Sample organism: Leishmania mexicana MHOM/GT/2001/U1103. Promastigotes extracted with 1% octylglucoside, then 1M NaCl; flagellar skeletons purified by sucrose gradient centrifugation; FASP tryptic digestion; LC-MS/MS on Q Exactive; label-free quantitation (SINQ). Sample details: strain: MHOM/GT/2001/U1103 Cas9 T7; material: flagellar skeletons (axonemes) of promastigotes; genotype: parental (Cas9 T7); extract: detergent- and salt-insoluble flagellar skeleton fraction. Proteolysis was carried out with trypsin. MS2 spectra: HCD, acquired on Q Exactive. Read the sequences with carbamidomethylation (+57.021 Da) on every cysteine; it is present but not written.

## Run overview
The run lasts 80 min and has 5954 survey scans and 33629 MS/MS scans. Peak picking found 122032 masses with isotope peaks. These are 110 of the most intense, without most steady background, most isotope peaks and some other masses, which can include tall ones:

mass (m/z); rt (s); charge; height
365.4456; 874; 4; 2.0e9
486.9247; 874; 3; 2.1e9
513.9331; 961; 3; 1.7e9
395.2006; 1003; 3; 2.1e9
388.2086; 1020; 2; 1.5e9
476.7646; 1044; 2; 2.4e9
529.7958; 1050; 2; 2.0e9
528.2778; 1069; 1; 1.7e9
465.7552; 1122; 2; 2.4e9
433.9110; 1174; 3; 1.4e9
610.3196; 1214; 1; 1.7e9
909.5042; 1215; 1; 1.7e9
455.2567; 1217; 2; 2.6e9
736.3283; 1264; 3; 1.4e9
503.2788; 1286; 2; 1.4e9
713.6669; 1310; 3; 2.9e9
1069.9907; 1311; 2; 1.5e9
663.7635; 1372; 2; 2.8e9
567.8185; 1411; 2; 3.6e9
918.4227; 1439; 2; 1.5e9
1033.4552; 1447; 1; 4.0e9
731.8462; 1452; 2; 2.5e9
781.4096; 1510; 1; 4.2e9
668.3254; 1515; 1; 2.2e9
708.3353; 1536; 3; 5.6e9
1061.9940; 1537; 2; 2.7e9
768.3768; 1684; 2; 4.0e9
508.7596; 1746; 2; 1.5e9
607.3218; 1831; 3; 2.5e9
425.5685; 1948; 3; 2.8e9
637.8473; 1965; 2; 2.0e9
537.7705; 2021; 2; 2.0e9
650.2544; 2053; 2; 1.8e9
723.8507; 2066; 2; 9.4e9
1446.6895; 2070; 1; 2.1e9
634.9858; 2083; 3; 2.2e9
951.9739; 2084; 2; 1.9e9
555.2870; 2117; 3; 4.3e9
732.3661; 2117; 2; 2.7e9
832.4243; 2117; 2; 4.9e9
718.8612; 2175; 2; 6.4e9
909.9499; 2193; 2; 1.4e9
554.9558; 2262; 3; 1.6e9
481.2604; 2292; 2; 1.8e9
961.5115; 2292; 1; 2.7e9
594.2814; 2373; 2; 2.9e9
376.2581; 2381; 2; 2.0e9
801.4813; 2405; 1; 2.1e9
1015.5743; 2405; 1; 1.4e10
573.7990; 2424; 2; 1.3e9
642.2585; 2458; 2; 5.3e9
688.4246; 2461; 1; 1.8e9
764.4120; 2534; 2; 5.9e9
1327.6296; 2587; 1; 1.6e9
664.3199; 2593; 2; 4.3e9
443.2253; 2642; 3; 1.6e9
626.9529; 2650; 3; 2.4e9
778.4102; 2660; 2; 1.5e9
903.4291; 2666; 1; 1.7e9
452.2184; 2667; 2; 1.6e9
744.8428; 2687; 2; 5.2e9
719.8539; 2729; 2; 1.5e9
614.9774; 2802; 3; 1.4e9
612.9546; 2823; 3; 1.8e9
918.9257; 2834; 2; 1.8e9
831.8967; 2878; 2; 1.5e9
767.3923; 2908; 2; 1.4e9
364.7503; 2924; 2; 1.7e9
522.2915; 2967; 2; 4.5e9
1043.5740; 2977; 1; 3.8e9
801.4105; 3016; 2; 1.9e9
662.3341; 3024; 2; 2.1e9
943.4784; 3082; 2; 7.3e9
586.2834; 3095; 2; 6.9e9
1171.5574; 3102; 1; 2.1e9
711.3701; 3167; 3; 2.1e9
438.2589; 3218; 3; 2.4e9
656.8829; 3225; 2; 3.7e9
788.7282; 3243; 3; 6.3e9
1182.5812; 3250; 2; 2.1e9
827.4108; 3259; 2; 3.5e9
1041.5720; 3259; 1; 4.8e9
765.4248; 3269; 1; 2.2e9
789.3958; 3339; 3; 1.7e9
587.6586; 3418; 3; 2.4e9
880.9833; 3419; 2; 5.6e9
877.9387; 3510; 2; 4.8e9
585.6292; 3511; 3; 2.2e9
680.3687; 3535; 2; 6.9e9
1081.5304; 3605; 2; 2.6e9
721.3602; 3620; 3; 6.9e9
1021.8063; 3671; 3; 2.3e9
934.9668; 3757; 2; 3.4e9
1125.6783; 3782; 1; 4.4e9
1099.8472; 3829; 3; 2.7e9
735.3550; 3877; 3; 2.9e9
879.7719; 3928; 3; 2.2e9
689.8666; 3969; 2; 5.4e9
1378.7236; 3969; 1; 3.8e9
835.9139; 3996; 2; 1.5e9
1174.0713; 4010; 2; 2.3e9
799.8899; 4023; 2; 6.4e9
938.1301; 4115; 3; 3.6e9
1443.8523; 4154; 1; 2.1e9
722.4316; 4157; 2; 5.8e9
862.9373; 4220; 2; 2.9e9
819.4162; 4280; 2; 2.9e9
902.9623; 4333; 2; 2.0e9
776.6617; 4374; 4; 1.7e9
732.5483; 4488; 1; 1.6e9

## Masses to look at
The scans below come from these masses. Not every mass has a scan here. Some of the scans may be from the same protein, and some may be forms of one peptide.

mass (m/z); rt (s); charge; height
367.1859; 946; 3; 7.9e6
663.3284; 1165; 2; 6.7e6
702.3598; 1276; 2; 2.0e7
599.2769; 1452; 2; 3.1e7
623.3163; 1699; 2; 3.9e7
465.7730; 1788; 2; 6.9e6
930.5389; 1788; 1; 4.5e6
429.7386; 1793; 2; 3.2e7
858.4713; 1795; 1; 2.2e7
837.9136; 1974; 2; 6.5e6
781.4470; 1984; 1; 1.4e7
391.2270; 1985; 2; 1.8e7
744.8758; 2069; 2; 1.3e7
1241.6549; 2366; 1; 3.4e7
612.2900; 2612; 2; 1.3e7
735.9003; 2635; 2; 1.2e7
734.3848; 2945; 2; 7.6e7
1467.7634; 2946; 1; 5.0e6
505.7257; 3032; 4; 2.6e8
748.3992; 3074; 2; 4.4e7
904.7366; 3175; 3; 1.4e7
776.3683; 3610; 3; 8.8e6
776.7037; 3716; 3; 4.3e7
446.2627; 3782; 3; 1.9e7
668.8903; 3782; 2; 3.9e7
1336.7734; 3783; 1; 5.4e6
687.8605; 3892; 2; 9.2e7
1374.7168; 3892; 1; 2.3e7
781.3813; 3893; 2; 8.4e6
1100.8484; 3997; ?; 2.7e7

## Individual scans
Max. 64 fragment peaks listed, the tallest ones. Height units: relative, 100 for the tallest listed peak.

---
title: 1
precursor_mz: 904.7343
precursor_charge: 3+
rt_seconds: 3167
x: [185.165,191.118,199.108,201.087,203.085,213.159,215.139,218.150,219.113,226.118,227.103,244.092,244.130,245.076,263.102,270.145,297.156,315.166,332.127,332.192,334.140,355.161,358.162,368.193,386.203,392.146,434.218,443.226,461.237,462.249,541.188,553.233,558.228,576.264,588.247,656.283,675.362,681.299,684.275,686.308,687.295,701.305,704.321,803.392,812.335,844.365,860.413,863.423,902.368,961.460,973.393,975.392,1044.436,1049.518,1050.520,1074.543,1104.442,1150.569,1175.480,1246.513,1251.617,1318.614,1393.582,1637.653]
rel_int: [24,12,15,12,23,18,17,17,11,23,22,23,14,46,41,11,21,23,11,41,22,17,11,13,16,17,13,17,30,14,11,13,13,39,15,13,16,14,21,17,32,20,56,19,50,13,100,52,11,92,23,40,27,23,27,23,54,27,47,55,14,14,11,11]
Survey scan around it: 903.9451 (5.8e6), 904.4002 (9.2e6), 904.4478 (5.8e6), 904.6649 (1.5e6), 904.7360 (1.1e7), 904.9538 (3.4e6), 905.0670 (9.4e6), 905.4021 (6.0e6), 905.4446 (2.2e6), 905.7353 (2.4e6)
Sequence: MAEQSHQYEAAFDELTGVQDENAK as its M+1 isotope [very high]
Source protein: Uncharacterized protein (LMXM_06_1040, E9AKY3)
Matched peaks:
internal-AF-CO: 191.118
internal-AE: 201.087
b2: 203.085
internal-LT: 215.139
y2: 218.150
internal-AF: 219.113
internal-QD: 244.092
internal-DE: 245.076
internal-FD: 263.102
y3-NH3: 315.166
b3: 332.127
y3: 332.192
internal-AFD: 334.140
internal-DEL: 358.162
internal-TGVQ: 386.203
internal-FDE: 392.146
y4-H2O: 443.226
y4: 461.237
internal-HQYE: 558.228
y5: 576.264
b10++: 588.247
a6: 656.283
b6: 684.275
y6-H2O: 686.308
y6-NH3: 687.295
y6: 704.321
y7: 803.392
b7: 812.335
y8: 860.413
y9: 961.460
b8: 975.392
y10: 1074.543
b9: 1104.442
b10: 1175.480
b11: 1246.513
y12: 1318.614
b12: 1393.582
b14: 1637.653

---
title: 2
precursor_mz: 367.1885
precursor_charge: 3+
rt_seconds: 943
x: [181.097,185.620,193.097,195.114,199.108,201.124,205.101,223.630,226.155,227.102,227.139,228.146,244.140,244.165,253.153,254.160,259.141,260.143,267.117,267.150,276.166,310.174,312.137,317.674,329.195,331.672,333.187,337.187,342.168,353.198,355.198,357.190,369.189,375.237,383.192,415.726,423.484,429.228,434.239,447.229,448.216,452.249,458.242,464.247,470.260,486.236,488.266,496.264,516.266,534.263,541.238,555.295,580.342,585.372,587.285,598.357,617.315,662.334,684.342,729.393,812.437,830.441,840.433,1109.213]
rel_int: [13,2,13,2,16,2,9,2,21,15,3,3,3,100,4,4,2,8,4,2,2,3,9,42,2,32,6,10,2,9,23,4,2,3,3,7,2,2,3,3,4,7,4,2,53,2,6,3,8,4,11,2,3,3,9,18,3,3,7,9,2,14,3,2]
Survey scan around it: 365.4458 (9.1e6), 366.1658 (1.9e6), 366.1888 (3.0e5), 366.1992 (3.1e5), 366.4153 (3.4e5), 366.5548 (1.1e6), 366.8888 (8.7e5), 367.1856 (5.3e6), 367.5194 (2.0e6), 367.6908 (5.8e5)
Sequence: GDPTMKPEPK [very high]
Source protein: thioredoxin-dependent peroxiredoxin (LMXM_15_1040, E9AQA3)
Matched peaks:
internal-PT-H2O: 181.097
internal-PT: 199.108
y2-H2O: 226.155
internal-PE: 227.102
y2-NH3: 227.139
y2: 244.165
internal-MK: 260.143
y3-H2O: 355.198
y7++: 415.726
y4-H2O: 452.249
internal-PTMK: 458.242
y8++: 464.247
y4: 470.260
internal-MKPE: 486.236
internal-PTMKP: 555.295
y5-H2O: 580.342
y5: 598.357
internal-PTMKPE: 684.342
y6: 729.393
y7-H2O: 812.437
y7: 830.441

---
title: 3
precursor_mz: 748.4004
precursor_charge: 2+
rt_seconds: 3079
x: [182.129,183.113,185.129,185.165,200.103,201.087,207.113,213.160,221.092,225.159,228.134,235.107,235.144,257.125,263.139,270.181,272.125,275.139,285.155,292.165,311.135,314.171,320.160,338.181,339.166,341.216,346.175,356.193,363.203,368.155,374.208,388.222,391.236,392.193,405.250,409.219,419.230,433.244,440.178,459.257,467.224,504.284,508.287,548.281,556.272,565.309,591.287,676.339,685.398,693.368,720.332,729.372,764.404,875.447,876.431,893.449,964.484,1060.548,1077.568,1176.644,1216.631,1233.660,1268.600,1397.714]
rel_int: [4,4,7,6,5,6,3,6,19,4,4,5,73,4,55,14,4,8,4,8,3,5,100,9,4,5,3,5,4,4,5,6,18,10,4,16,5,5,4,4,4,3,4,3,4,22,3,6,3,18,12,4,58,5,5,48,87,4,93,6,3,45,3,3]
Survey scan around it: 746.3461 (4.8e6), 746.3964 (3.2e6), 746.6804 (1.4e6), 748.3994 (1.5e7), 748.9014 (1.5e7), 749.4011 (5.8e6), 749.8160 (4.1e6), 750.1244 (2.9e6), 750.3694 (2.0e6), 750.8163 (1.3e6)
Sequence: VYGVLAEAQGVAYR [very high]
Source protein: thioredoxin-dependent peroxiredoxin (LMXM_15_1040, E9AQA3)
Matched peaks:
internal-LA: 185.129
internal-VL-CO: 185.165
internal-AQ: 200.103
internal-AE: 201.087
internal-AY-CO: 207.113
internal-VL: 213.160
internal-YG: 221.092
internal-GVA: 228.134
internal-AY: 235.107
a2: 235.144
internal-AQG: 257.125
b2: 263.139
internal-GVL: 270.181
internal-AEA: 272.125
internal-QGV: 285.155
a3: 292.165
internal-LAE: 314.171
b3: 320.160
y2: 338.181
internal-GVLA: 341.216
internal-AQGV: 356.193
a4: 391.236
y3-NH3: 392.193
y3: 409.219
b4: 419.230
internal-YGVL: 433.244
y4: 508.287
y5-NH3: 548.281
y5: 565.309
y6-NH3: 676.339
y6: 693.368
y7: 764.404
y8: 893.449
y9: 964.484
y10-NH3: 1060.548
y10: 1077.568
y11: 1176.644
y12-NH3: 1216.631
y12: 1233.660

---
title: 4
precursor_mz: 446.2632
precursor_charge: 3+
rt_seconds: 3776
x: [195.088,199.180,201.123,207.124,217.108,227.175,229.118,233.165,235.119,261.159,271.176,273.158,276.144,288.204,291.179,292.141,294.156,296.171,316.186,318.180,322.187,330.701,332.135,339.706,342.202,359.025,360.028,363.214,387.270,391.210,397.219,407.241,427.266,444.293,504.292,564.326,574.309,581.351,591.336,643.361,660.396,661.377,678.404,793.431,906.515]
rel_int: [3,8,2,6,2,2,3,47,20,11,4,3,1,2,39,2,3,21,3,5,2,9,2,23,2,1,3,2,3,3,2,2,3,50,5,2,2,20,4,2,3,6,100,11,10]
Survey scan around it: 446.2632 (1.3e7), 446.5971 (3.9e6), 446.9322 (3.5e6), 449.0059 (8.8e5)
Sequence: GLFIIDPHGVLR [very high]
Source protein: thioredoxin-dependent peroxiredoxin (LMXM_15_1040, E9AQA3)
Matched peaks:
internal-HG: 195.088
internal-II-CO: 199.180
internal-ID-CO: 201.123
internal-PH-CO: 207.124
internal-II: 227.175
internal-ID: 229.118
internal-LF-CO: 233.165
internal-PH: 235.119
internal-LF: 261.159
y2-NH3: 271.176
y2: 288.204
y5++: 291.179
internal-PHG: 292.141
internal-HGV: 294.156
b3: 318.180
y6++: 339.706
internal-IID: 342.202
y3: 387.270
internal-PHGV: 391.210
y7++: 397.219
internal-HGVL: 407.241
y4-NH3: 427.266
y4: 444.293
internal-PHGVL: 504.292
y5-NH3: 564.326
y5: 581.351
y6-NH3: 661.377
y6: 678.404
y7: 793.431
y8: 906.515

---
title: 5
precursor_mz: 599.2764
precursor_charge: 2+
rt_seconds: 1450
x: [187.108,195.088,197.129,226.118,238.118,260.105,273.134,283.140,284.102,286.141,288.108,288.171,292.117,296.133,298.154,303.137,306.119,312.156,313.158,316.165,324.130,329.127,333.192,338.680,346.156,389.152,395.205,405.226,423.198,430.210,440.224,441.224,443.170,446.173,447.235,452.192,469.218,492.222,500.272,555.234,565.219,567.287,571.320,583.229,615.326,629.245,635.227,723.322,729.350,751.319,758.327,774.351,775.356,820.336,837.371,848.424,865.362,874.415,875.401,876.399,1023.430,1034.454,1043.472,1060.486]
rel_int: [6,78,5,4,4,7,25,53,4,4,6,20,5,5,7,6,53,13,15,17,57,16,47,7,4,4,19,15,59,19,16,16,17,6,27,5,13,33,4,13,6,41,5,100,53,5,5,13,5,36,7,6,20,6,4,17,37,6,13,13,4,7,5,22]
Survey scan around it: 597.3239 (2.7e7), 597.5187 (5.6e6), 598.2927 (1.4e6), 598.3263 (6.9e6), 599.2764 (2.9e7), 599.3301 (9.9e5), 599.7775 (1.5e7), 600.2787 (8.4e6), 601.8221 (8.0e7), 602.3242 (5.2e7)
Sequence: HGEVCPANWK [very high]
Source protein: thioredoxin-dependent peroxiredoxin (LMXM_15_1040, E9AQA3)
Matched peaks:
b2: 195.088
internal-VC: 260.105
internal-PAN: 283.140
internal-GEV: 286.141
b5++: 292.117
a3: 296.133
b3-H2O: 306.119
y2-NH3: 316.165
b3: 324.130
internal-CPA: 329.127
y2: 333.192
internal-EVC: 389.152
a4: 395.205
b4: 423.198
y3-NH3: 430.210
internal-CPAN: 443.170
internal-GEVC: 446.173
y3: 447.235
internal-PANW: 469.218
a5: 555.234
b5-H2O: 565.219
b5: 583.229
y5: 615.326
a7: 723.322
b7: 751.319
y6-NH3: 758.327
y6: 775.356
a8: 837.371
b8: 865.362
y9: 1060.486

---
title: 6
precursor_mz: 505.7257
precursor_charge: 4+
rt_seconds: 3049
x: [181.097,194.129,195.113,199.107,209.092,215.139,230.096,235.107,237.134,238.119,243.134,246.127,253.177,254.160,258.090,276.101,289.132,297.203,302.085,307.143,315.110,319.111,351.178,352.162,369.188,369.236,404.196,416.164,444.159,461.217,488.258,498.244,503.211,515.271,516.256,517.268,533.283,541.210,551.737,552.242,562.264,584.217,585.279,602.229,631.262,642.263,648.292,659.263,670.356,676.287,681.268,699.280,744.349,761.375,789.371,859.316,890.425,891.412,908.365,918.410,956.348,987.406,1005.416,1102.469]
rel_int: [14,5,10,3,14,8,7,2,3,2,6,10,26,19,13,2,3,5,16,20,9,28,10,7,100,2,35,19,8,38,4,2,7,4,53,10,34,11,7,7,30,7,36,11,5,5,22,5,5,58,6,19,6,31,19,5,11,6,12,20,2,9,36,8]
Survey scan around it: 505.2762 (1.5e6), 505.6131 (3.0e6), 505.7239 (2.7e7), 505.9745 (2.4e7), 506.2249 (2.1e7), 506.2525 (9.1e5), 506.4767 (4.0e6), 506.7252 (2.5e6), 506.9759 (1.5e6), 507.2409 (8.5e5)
Sequence: none found

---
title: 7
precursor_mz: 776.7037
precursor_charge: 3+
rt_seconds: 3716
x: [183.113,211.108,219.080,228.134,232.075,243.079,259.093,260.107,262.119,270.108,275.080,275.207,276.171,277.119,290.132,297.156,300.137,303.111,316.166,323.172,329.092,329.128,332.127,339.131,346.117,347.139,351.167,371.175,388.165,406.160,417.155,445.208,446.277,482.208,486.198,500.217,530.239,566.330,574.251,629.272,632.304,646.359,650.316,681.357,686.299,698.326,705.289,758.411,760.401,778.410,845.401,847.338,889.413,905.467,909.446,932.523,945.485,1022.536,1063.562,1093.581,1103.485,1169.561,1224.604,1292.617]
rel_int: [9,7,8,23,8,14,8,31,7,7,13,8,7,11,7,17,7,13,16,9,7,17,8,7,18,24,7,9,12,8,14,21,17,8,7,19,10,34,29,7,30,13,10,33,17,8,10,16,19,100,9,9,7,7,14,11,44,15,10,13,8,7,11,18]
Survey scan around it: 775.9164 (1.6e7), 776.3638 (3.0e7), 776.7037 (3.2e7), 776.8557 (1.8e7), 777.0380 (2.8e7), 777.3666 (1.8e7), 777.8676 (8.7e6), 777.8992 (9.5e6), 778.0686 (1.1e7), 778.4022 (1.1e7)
Sequence: INCAAPAFEEMALMPN(+0.98)GSFKK as its M+1 isotope [moderate]
Source protein: thioredoxin-dependent peroxiredoxin (LMXM_15_1040, E9AQA3), if the peptide is right
Matched peaks:
b2-NH3: 211.108
b2: 228.134
internal-PN(+0.98)G: 270.108
y2: 275.207
internal-CAA: 303.111
internal-PAF: 316.166
internal-EMA: 332.127
internal-NCA: 346.117
b3: 388.165
internal-FEE: 406.160
internal-NCAA: 417.155
internal-PAFE: 445.208
b5: 530.239
y5: 566.330
internal-PAFEE: 574.251
internal-PN(+0.98)GSFK: 632.304
y6: 681.357
b7: 698.326
internal-PAFEEM: 705.289
y7-H2O: 760.401
y7: 778.410
b8: 845.401
y8: 909.446
y9: 1022.536
y10: 1093.581
b10: 1103.485
y11: 1224.604

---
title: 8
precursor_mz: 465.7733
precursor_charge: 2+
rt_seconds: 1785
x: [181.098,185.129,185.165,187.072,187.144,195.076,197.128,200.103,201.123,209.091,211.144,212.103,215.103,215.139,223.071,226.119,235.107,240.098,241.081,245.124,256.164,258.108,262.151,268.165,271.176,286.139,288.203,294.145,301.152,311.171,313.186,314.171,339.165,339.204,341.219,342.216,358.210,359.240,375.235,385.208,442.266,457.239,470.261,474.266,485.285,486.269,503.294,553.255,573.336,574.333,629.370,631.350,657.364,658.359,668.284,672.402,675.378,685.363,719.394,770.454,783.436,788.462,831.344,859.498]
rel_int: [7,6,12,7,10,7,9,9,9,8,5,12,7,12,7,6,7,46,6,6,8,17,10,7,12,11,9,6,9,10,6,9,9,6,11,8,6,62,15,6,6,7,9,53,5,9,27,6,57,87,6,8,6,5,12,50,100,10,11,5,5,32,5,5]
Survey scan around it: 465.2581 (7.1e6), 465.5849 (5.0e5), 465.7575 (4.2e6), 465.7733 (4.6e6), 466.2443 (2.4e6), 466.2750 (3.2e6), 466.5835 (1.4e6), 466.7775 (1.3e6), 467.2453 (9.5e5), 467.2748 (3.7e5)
Sequence: AALTAQLSR [very high]
Source protein: Uncharacterized protein (LMXM_06_1040, E9AKY3)
Matched peaks:
y2-NH3: 245.124
b3: 256.164
y2: 262.151
internal-TAQ: 301.152
internal-AQL: 313.186
b4-H2O: 339.204
y3-NH3: 358.210
y3: 375.235
y4-H2O: 485.285
y4-NH3: 486.269
y4: 503.294
y5: 574.333
y6-H2O: 657.364
y6: 675.378
y7-H2O: 770.454
y7: 788.462
y8: 859.498
Probably mixed in: EQVVDAIR, 2+, precursor 465.26. Ions: b2 258.108, y2 288.203, y3 359.240, y4 474.266, y5 573.336, y6 672.402

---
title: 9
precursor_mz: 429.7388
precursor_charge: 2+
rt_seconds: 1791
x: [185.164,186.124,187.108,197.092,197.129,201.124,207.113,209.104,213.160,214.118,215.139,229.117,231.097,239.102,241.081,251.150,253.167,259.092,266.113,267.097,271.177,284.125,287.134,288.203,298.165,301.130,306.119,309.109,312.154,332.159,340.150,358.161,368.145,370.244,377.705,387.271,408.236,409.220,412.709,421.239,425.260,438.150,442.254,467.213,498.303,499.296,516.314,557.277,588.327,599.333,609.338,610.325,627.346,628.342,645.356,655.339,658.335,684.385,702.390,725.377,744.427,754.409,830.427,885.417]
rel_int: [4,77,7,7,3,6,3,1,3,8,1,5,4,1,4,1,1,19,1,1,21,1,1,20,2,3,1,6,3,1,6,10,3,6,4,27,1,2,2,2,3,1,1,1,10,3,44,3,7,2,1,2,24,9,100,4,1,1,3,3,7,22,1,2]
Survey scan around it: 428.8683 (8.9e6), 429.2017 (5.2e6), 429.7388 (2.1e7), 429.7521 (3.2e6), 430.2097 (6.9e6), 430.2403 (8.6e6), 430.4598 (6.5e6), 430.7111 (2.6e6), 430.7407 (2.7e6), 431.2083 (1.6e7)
Sequence: NVEEVLR [very high]
Source protein: thioredoxin-dependent peroxiredoxin (LMXM_15_1040, E9AQA3)
Matched peaks:
internal-VL-CO: 185.164
a2: 186.124
b2-NH3: 197.092
internal-VE-CO: 201.124
internal-VL: 213.160
b2: 214.118
internal-VE: 229.117
internal-EE-CO: 231.097
internal-EE-H2O: 241.081
internal-EE: 259.092
y2-NH3: 271.177
y2: 288.203
internal-VEE-H2O: 340.150
internal-VEE: 358.161
y3-NH3: 370.244
y3: 387.271
y4-H2O: 498.303
y4: 516.314
y5-H2O: 627.346
y5: 645.356
y6: 744.427

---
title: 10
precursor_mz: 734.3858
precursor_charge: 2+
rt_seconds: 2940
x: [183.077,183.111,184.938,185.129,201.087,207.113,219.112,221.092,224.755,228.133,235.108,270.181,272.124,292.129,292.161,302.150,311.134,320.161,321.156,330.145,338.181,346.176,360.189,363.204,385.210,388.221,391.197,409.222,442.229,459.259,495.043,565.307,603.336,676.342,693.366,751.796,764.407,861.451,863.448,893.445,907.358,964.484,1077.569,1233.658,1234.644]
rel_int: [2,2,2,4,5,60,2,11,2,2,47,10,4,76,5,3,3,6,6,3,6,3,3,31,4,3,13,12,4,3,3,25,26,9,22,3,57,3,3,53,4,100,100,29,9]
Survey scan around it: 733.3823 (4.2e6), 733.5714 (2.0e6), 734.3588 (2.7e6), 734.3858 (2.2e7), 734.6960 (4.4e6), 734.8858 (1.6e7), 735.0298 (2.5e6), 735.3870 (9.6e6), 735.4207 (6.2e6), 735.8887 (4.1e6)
Sequence: AYGVLAEAQGVAYR [very high]
Source protein: a variant or close relative of thioredoxin-dependent peroxiredoxin (LMXM_15_1040, E9AQA3)
Matched peaks:
internal-AE-H2O: 183.077
internal-LA: 185.129
internal-AE: 201.087
a2: 207.113
internal-YG: 221.092
internal-GVA: 228.133
b2: 235.108
internal-GVL: 270.181
internal-AEA: 272.124
b3: 292.129
internal-YGV: 320.161
y2-NH3: 321.156
y2: 338.181
a4: 363.204
internal-LAEA: 385.210
b4: 391.197
y3: 409.222
y5: 565.307
y6-NH3: 676.342
y6: 693.366
y7: 764.407
y8: 893.445
y9: 964.484
y10: 1077.569
y12: 1233.658

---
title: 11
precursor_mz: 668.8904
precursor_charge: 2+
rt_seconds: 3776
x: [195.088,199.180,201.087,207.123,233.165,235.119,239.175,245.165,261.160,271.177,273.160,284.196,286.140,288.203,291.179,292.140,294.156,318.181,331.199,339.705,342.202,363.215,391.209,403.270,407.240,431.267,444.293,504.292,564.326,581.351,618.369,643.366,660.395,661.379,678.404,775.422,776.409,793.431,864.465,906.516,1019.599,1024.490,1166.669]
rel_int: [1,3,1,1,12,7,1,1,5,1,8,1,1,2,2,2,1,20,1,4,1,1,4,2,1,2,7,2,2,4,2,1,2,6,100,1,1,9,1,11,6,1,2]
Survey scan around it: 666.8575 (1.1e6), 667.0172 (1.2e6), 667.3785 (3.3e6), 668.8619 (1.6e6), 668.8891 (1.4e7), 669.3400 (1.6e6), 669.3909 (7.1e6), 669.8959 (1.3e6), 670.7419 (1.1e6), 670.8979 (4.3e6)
The same neutral mass as scan 4, in a different charge state and at about the same time. Recurring here: that scan's b3, y2, y4, y5, y6, y6++, y7 and y8.
Sequence: GLFIIDPHGVLR [very high]
Source protein: thioredoxin-dependent peroxiredoxin (LMXM_15_1040, E9AQA3)
Matched peaks:
internal-HG: 195.088
internal-PH-CO: 207.123
internal-LF-CO: 233.165
internal-PH: 235.119
internal-LF: 261.160
y2-NH3: 271.177
y2: 288.203
internal-PHG: 292.140
internal-HGV: 294.156
b3: 318.181
y6++: 339.705
internal-IID: 342.202
internal-PHGV: 391.209
a4: 403.270
internal-HGVL: 407.240
b4: 431.267
y4: 444.293
internal-PHGVL: 504.292
y5-NH3: 564.326
y5: 581.351
y6-NH3: 661.379
y6: 678.404
y7-H2O: 775.422
y7-NH3: 776.409
y7: 793.431
y8: 906.516
y9: 1019.599
y10: 1166.669

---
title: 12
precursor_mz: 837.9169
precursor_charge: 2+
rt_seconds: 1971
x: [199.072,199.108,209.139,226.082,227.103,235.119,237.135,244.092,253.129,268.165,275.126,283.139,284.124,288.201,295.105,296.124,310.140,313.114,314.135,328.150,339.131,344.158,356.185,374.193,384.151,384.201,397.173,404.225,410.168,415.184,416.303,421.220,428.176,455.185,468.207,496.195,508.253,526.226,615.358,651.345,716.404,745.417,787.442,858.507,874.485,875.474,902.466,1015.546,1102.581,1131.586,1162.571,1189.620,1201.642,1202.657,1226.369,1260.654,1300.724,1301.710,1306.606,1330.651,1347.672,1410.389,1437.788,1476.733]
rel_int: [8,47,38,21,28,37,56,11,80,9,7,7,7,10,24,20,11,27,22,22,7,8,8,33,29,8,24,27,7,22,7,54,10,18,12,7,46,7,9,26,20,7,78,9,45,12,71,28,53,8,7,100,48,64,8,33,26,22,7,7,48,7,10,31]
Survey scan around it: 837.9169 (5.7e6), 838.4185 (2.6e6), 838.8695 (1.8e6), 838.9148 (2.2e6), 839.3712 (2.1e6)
Sequence: TPESASSLDATQAQIR [very high]
Source protein: Uncharacterized protein (LMXM_06_1040, E9AKY3)
Matched peaks:
b2: 199.108
y2: 288.201
internal-PES-H2O: 296.124
b3-H2O: 310.140
internal-PES: 314.135
b3: 328.150
b4-H2O: 397.173
b4: 415.184
b5-H2O: 468.207
y5: 615.358
y6: 716.404
y7: 787.442
y8: 902.466
y9: 1015.546
y10: 1102.581
y11: 1189.620
y12: 1260.654
y13-NH3: 1330.651
y13: 1347.672
y14: 1476.733

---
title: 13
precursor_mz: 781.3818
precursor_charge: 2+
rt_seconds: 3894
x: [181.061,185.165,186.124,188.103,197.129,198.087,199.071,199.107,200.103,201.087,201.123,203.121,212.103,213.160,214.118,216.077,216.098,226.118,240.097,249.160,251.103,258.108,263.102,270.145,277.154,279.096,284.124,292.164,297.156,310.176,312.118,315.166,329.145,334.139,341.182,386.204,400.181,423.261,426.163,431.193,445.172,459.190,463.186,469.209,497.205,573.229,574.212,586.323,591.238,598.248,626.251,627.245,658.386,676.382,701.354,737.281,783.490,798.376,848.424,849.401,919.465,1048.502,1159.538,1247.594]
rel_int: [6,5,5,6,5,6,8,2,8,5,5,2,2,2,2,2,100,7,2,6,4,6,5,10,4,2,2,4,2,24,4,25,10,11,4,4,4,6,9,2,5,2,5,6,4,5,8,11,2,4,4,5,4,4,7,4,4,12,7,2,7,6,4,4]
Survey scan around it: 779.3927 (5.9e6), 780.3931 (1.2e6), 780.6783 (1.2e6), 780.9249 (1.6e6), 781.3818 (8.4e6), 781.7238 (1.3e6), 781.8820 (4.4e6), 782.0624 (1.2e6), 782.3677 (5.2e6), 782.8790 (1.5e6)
Sequence: TNVAQEAFDYIYK [very high]
Source protein: Defective in cullin neddylation protein (LMXM_36_5710, E9AU05)
Matched peaks:
internal-NV-CO: 186.124
a2: 188.103
b2-H2O: 198.087
b2-NH3: 199.071
internal-AQ: 200.103
internal-EA: 201.087
internal-NV: 214.118
b2: 216.098
internal-QE-H2O: 240.097
internal-YI-CO: 249.160
internal-DY-CO: 251.103
internal-QE: 258.108
internal-FD: 263.102
internal-YI: 277.154
internal-DY: 279.096
y2-H2O: 292.164
b3-H2O: 297.156
y2: 310.176
b3: 315.166
internal-AQE: 329.145
internal-AFD: 334.139
b4: 386.204
internal-AQEA: 400.181
y3: 423.261
internal-FDY: 426.163
internal-EAFD: 463.186
internal-AFDY: 497.205
y4: 586.323
y5: 701.354
y6: 848.424
y7: 919.465
y8: 1048.502
y9-NH3: 1159.538
y10: 1247.594

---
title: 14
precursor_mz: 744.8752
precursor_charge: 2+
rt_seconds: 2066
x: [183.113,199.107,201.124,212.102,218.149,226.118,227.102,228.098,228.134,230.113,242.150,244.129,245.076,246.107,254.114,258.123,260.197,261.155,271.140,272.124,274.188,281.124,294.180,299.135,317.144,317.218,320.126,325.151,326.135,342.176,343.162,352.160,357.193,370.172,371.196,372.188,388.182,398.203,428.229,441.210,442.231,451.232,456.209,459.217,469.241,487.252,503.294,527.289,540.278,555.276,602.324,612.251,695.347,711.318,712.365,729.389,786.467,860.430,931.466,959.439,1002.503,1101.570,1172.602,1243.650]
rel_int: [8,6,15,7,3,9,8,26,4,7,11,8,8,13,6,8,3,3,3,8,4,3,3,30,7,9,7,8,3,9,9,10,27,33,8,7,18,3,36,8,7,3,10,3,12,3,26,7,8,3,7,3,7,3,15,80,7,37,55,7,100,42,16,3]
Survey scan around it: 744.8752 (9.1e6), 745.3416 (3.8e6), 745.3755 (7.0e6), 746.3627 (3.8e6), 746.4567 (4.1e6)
Sequence: SGTAAVAAMPETQVR [very high]
Source protein: Uncharacterized protein (LMXM_06_1040, E9AKY3)
Matched peaks:
internal-PE-CO: 199.107
internal-TQ-H2O: 212.102
internal-TAA-H2O: 226.118
internal-PE: 227.102
b3-H2O: 228.098
internal-QV: 228.134
internal-TQ: 230.113
internal-AAV: 242.150
internal-TAA: 244.129
b3: 246.107
y2: 274.188
b4-H2O: 299.135
b4: 317.144
b5-H2O: 370.172
b5: 388.182
internal-PETQ: 456.209
b6-H2O: 469.241
b6: 487.252
y4: 503.294
b7-H2O: 540.278
internal-PETQV: 555.276
y6-NH3: 712.365
y6: 729.389
y7: 860.430
y8: 931.466
y9: 1002.503
y10: 1101.570
y11: 1172.602
y12: 1243.650

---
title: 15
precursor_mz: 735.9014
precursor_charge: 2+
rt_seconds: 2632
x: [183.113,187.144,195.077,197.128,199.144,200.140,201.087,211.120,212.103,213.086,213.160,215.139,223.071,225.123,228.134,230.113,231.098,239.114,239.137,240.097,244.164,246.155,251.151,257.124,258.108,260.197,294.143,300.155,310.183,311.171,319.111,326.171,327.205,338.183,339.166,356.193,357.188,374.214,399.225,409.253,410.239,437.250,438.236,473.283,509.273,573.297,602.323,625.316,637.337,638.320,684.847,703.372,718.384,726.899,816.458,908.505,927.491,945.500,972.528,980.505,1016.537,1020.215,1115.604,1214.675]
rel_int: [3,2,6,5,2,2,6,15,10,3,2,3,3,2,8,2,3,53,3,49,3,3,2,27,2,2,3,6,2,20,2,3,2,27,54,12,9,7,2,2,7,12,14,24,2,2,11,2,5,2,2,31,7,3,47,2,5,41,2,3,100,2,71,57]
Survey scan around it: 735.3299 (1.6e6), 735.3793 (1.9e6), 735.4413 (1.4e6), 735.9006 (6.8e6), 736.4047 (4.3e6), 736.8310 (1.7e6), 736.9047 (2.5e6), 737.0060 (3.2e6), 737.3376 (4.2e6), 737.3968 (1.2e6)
Sequence: QQVVAELTEVQAR [very high]
Source protein: Uncharacterized protein (LMXM_06_1040, E9AKY3)
Matched peaks:
internal-LT-CO: 187.144
internal-LT-H2O: 197.128
internal-VV: 199.144
internal-QV-CO: 200.140
internal-AE: 201.087
internal-TE-H2O: 213.086
internal-LT: 215.139
internal-QV: 228.134
internal-TE: 231.098
b2-H2O: 239.114
b2-NH3: 240.097
y2: 246.155
b2: 257.124
internal-VAE: 300.155
internal-QVV: 327.205
b3-H2O: 338.183
b3-NH3: 339.166
b3: 356.193
y3-NH3: 357.188
y3: 374.214
internal-VVAE: 399.225
b4-H2O: 437.250
b4-NH3: 438.236
y4: 473.283
b5-NH3: 509.273
y5: 602.323
b6-NH3: 638.320
y6: 703.372
p-H2O++: 726.899
y7: 816.458
y8-H2O: 927.491
y8: 945.500
b9-H2O: 980.505
y9: 1016.537
y10: 1115.604
y11: 1214.675

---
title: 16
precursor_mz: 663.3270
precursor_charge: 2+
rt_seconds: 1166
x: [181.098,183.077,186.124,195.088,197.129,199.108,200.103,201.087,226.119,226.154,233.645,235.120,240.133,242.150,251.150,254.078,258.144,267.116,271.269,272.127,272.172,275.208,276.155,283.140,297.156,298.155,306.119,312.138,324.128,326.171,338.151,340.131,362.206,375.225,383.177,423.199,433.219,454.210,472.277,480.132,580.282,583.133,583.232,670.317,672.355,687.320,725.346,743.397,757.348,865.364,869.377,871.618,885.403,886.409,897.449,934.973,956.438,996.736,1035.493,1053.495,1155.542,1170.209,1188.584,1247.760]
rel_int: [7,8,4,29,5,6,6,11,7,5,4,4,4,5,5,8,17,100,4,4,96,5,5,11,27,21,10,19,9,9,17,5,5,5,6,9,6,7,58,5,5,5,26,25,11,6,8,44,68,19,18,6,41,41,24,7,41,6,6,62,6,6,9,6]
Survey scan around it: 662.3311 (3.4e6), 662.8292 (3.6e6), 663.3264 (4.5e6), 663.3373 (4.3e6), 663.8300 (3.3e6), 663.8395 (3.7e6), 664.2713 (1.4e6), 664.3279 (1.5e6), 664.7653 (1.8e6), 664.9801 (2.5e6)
Relative to scan 5, this peptide measures about 128.10 Da heavier. Shared peaks include scan 5's b2, b3, b4, b5 and b8. Shifted by that mass: that scan's y9 to 1188.584 (y10 here).
Sequence: HGEVCPANWKK [high]
Source protein: thioredoxin-dependent peroxiredoxin (LMXM_15_1040, E9AQA3)
Matched peaks:
b2: 195.088
y2: 275.208
b3-H2O: 306.119
b3: 324.128
b4: 423.199
b5: 583.232
b8: 865.364
y10: 1188.584

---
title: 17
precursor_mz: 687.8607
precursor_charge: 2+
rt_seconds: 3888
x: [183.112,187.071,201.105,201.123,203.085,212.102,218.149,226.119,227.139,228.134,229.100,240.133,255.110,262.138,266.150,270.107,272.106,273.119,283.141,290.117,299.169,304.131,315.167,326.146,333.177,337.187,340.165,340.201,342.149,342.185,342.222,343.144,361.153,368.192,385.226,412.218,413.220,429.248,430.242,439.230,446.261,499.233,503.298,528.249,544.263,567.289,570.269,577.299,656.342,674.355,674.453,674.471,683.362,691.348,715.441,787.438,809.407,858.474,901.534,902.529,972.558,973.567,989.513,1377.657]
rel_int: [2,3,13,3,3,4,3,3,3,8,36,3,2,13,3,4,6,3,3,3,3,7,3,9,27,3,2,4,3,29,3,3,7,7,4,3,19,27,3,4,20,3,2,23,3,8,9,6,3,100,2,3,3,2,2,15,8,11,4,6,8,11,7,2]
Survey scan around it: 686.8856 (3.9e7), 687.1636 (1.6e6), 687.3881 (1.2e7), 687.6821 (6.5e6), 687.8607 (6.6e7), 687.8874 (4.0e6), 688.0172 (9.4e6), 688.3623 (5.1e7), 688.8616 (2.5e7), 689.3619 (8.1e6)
Sequence: GGLGTMAIPMLADK [very high]
Source protein: thioredoxin-dependent peroxiredoxin (LMXM_15_1040, E9AQA3)
Matched peaks:
internal-AD: 187.071
internal-PM-CO: 201.105
internal-MA: 203.085
b3: 228.134
internal-PM: 229.100
y2: 262.138
internal-GTM-H2O: 272.106
internal-GTM: 290.117
internal-TMA: 304.131
y3-H2O: 315.167
y3: 333.177
internal-IPM: 342.185
internal-GTMA: 361.153
b5-H2O: 368.192
internal-MAIP: 413.220
y4: 446.261
b6-H2O: 499.233
internal-PMLAD: 528.249
b7-H2O: 570.269
y5: 577.299
y6-H2O: 656.342
y6: 674.355
y7: 787.438
y8: 858.474
y9: 989.513
Probably mixed in: TSHIQLEFAIETFDPNAK, 3+, precursor 687.68. Ions: y2 218.149, b3 326.146, y4 429.248, b4 439.230, b5 567.289

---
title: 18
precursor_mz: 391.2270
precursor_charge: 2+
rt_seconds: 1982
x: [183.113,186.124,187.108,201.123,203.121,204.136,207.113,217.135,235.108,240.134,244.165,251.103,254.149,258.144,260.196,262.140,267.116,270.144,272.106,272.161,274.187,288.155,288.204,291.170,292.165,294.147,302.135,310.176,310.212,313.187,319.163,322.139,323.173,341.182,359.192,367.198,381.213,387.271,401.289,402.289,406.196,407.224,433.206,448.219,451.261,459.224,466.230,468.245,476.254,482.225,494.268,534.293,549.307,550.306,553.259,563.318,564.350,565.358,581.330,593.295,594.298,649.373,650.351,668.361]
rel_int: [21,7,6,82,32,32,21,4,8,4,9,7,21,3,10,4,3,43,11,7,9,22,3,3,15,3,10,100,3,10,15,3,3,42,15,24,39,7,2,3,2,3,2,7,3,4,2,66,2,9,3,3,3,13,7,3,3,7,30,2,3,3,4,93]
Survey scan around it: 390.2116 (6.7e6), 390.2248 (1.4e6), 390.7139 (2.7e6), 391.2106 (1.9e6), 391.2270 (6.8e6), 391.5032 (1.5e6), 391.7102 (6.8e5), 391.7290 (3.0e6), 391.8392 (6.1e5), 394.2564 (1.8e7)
Sequence: ISLSAYK [very high]
Source protein: thioredoxin-dependent peroxiredoxin (LMXM_15_1040, E9AQA3)
Matched peaks:
b2-H2O: 183.113
b2: 201.123
internal-AY-CO: 207.113
internal-AY: 235.108
internal-LSA-H2O: 254.149
internal-SLS-H2O: 270.144
internal-LSA: 272.161
internal-SLS: 288.155
y5++: 291.170
y2-H2O: 292.165
y2: 310.176
internal-SAY: 322.139
internal-SLSA: 359.192
y3: 381.213
y4: 468.245
y5-H2O: 563.318
y5: 581.330
y6-H2O: 650.351
y6: 668.361

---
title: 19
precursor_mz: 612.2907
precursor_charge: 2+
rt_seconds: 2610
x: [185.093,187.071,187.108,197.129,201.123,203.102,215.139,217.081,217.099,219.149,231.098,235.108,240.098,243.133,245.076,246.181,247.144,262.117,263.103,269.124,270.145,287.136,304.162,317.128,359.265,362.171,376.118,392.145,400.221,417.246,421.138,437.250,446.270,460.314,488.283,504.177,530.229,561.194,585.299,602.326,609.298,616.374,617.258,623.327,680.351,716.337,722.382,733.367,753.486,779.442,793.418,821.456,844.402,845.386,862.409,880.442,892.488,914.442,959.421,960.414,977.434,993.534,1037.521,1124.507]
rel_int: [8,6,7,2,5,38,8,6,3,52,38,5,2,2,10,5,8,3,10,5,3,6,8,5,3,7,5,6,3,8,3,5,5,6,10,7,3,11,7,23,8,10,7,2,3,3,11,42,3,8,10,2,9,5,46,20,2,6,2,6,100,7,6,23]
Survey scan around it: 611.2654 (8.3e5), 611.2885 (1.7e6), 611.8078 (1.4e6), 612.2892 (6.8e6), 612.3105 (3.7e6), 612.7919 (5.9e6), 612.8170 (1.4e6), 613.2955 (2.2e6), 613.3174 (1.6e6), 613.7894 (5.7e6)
Sequence: VFDEMNAIER [very high]
Source protein: Uncharacterized protein (LMXM_06_1040, E9AKY3)
Matched peaks:
internal-IE-CO: 215.139
internal-DE-CO: 217.081
a2: 219.149
internal-FD-CO: 235.108
internal-IE: 243.133
internal-DE: 245.076
b2: 247.144
internal-FD: 263.103
y2-NH3: 287.136
y2: 304.162
internal-MNA: 317.128
b3: 362.171
internal-DEM: 376.118
internal-FDE: 392.145
y3-NH3: 400.221
y3: 417.246
y4: 488.283
y5-NH3: 585.299
y5: 602.326
y6-NH3: 716.337
y6: 733.367
y7-H2O: 844.402
y7-NH3: 845.386
y7: 862.409
y8-H2O: 959.421
y8-NH3: 960.414
y8: 977.434
y9: 1124.507

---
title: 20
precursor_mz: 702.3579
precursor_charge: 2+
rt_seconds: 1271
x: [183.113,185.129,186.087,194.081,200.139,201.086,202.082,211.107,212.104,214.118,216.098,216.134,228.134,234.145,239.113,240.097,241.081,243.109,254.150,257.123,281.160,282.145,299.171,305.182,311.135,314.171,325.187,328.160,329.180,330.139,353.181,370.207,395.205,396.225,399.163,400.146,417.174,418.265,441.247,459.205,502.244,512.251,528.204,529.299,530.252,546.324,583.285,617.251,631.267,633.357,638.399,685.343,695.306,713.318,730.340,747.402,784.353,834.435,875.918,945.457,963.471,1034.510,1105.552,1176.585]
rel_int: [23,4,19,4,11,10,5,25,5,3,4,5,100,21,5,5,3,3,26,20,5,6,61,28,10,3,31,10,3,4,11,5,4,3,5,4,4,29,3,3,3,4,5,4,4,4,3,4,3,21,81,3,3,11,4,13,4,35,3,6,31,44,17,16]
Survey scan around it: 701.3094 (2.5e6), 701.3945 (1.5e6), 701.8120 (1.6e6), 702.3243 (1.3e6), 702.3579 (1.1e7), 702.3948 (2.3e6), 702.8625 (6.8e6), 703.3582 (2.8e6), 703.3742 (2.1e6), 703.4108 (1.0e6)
Sequence: LNAAAESNSQLASK [very high]
Source protein: Superoxide dismutase (LMXM_31_1830, E9B2W0)
Matched peaks:
internal-LA: 185.129
internal-NA: 186.087
a2: 200.139
internal-AE: 201.086
internal-SN: 202.082
b2-NH3: 211.107
internal-AAA: 214.118
internal-SQ: 216.098
y2-H2O: 216.134
b2: 228.134
y2: 234.145
internal-NAA: 257.123
b3-H2O: 281.160
b3-NH3: 282.145
b3: 299.171
y3: 305.182
internal-NAAA: 328.160
internal-SQL: 329.180
internal-NSQ: 330.139
b4-NH3: 353.181
b4: 370.207
internal-SNSQ: 417.174
y4: 418.265
b5: 441.247
y5-NH3: 529.299
y5: 546.324
y6: 633.357
y7: 747.402
y8: 834.435
y9-H2O: 945.457
y9: 963.471
y10: 1034.510
y11: 1105.552
y12: 1176.585

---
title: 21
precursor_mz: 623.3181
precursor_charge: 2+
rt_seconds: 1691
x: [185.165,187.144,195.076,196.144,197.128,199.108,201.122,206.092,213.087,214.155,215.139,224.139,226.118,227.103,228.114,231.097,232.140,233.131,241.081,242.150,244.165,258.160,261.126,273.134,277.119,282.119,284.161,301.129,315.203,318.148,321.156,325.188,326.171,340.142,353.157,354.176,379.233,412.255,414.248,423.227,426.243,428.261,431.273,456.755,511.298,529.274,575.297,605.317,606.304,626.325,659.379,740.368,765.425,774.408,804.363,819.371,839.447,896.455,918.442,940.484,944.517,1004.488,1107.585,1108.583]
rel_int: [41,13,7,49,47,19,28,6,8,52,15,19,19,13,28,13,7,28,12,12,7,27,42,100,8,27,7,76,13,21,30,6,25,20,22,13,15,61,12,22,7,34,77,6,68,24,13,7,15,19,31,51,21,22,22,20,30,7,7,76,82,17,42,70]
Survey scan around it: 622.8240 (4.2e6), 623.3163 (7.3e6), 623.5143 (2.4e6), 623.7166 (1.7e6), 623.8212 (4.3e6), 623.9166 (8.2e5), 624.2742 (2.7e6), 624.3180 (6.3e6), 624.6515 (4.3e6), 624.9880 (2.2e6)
Sequence: QITVNDM(+15.99)PVGR [high]
Source protein: thioredoxin-dependent peroxiredoxin (LMXM_15_1040, E9AQA3)
Matched peaks:
a2: 214.155
b2-H2O: 224.139
y2: 232.140
b2: 242.150
a3: 315.203
b3-H2O: 325.188
b3-NH3: 326.171
y4: 428.261
y5-CH4SO: 511.298
y5: 575.297
y6-CH4SO: 626.325
y7-CH4SO: 740.368
y7: 804.363
y9-CH4SO: 940.484
y9: 1004.488

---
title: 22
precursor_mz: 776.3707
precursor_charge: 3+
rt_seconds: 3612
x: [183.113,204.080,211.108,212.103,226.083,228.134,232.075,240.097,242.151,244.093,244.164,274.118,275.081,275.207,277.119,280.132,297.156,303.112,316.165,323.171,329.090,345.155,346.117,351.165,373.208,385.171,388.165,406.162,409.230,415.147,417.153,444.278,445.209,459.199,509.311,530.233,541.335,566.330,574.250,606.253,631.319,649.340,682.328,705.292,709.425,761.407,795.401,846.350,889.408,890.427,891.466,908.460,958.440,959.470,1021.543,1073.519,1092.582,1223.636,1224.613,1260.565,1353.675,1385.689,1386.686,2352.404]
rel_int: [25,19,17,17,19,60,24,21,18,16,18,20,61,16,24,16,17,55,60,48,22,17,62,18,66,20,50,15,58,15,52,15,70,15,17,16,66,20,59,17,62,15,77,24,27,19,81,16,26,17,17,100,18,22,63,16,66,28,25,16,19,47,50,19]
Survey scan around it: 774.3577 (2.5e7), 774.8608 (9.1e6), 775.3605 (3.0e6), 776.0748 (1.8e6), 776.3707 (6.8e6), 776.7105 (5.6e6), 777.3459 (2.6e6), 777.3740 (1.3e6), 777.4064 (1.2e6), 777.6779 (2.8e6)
Sequence: INCAAPAFEEMALMPNGSFKK as its M+1 isotope [very high]
Source protein: thioredoxin-dependent peroxiredoxin (LMXM_15_1040, E9AQA3)
Matched peaks:
b2-NH3: 211.108
b2: 228.134
y2: 275.207
internal-CAA: 303.112
internal-PAF: 316.165
internal-NCA: 346.117
b3: 388.165
internal-FEE: 406.162
internal-NCAA: 417.153
internal-PAFE: 445.209
b4: 459.199
y4: 509.311
b5: 530.233
y5: 566.330
internal-PAFEE: 574.250
internal-PNGSFK: 631.319
internal-PAFEEM: 705.292
y16-NH3++: 890.427
y8: 908.460
y9: 1021.543
y10: 1092.582
y11: 1223.636

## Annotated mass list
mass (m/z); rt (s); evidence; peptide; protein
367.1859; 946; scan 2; GDPTMKPEPK; thioredoxin-dependent peroxiredoxin (E9AQA3)
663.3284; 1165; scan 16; HGEVCPANWKK; thioredoxin-dependent peroxiredoxin (E9AQA3)
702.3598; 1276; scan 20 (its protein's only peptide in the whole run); LNAAAESNSQLASK; Superoxide dismutase (E9B2W0) (rests on one peptide)
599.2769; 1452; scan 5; HGEVCPANWK; thioredoxin-dependent peroxiredoxin (E9AQA3)
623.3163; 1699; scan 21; QITVNDM(+15.99)PVGR; thioredoxin-dependent peroxiredoxin (E9AQA3)
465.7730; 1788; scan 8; AALTAQLSR; Uncharacterized protein (E9AKY3)
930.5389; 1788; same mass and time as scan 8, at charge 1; AALTAQLSR; Uncharacterized protein (E9AKY3)
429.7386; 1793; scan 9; NVEEVLR; thioredoxin-dependent peroxiredoxin (E9AQA3)
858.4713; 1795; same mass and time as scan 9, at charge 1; NVEEVLR; thioredoxin-dependent peroxiredoxin (E9AQA3)
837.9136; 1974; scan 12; TPESASSLDATQAQIR; Uncharacterized protein (E9AKY3)
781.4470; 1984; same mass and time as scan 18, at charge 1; ISLSAYK; thioredoxin-dependent peroxiredoxin (E9AQA3)
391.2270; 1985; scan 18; ISLSAYK; thioredoxin-dependent peroxiredoxin (E9AQA3)
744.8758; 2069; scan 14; SGTAAVAAMPETQVR; Uncharacterized protein (E9AKY3)
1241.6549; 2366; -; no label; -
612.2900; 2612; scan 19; VFDEMNAIER; Uncharacterized protein (E9AKY3)
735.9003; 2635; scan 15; QQVVAELTEVQAR; Uncharacterized protein (E9AKY3)
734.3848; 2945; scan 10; AYGVLAEAQGVAYR; a variant or close relative of thioredoxin-dependent peroxiredoxin (E9AQA3)
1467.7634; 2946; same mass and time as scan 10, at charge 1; AYGVLAEAQGVAYR; a variant or close relative of thioredoxin-dependent peroxiredoxin (E9AQA3)
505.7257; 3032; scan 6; no label; -
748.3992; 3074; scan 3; VYGVLAEAQGVAYR; thioredoxin-dependent peroxiredoxin (E9AQA3)
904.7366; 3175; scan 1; MAEQSHQYEAAFDELTGVQDENAK as its M+1 isotope; Uncharacterized protein (E9AKY3)
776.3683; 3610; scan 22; INCAAPAFEEMALMPNGSFKK as its M+1 isotope; thioredoxin-dependent peroxiredoxin (E9AQA3)
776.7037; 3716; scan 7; INCAAPAFEEMALMPN(+0.98)GSFKK as its M+1 isotope (uncertain); thioredoxin-dependent peroxiredoxin (E9AQA3), if the peptide is right
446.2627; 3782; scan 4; GLFIIDPHGVLR; thioredoxin-dependent peroxiredoxin (E9AQA3)
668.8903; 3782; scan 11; GLFIIDPHGVLR; thioredoxin-dependent peroxiredoxin (E9AQA3)
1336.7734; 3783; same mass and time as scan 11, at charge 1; GLFIIDPHGVLR; thioredoxin-dependent peroxiredoxin (E9AQA3)
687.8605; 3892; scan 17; GGLGTMAIPMLADK; thioredoxin-dependent peroxiredoxin (E9AQA3)
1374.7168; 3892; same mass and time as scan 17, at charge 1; GGLGTMAIPMLADK; thioredoxin-dependent peroxiredoxin (E9AQA3)
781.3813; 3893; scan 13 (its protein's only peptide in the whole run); TNVAQEAFDYIYK; Defective in cullin neddylation protein (E9AU05) (rests on one peptide)
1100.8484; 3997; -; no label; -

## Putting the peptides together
- Scans 1, 8, 12, 14, 15 and 19: 6 peptides of Uncharacterized protein (LMXM_06_1040, E9AKY3). These scans cover residues 29-43, 269-305, 398-413, 448-457 and 467-475 of its 722 residues.
- Scans 2, 3, 4, 5, 9, 10, 11, 16, 17, 18, 21 and 22: 11 peptides of thioredoxin-dependent peroxiredoxin (LMXM_15_1040, E9AQA3) or of its close relatives. Scan 7 may belong here too.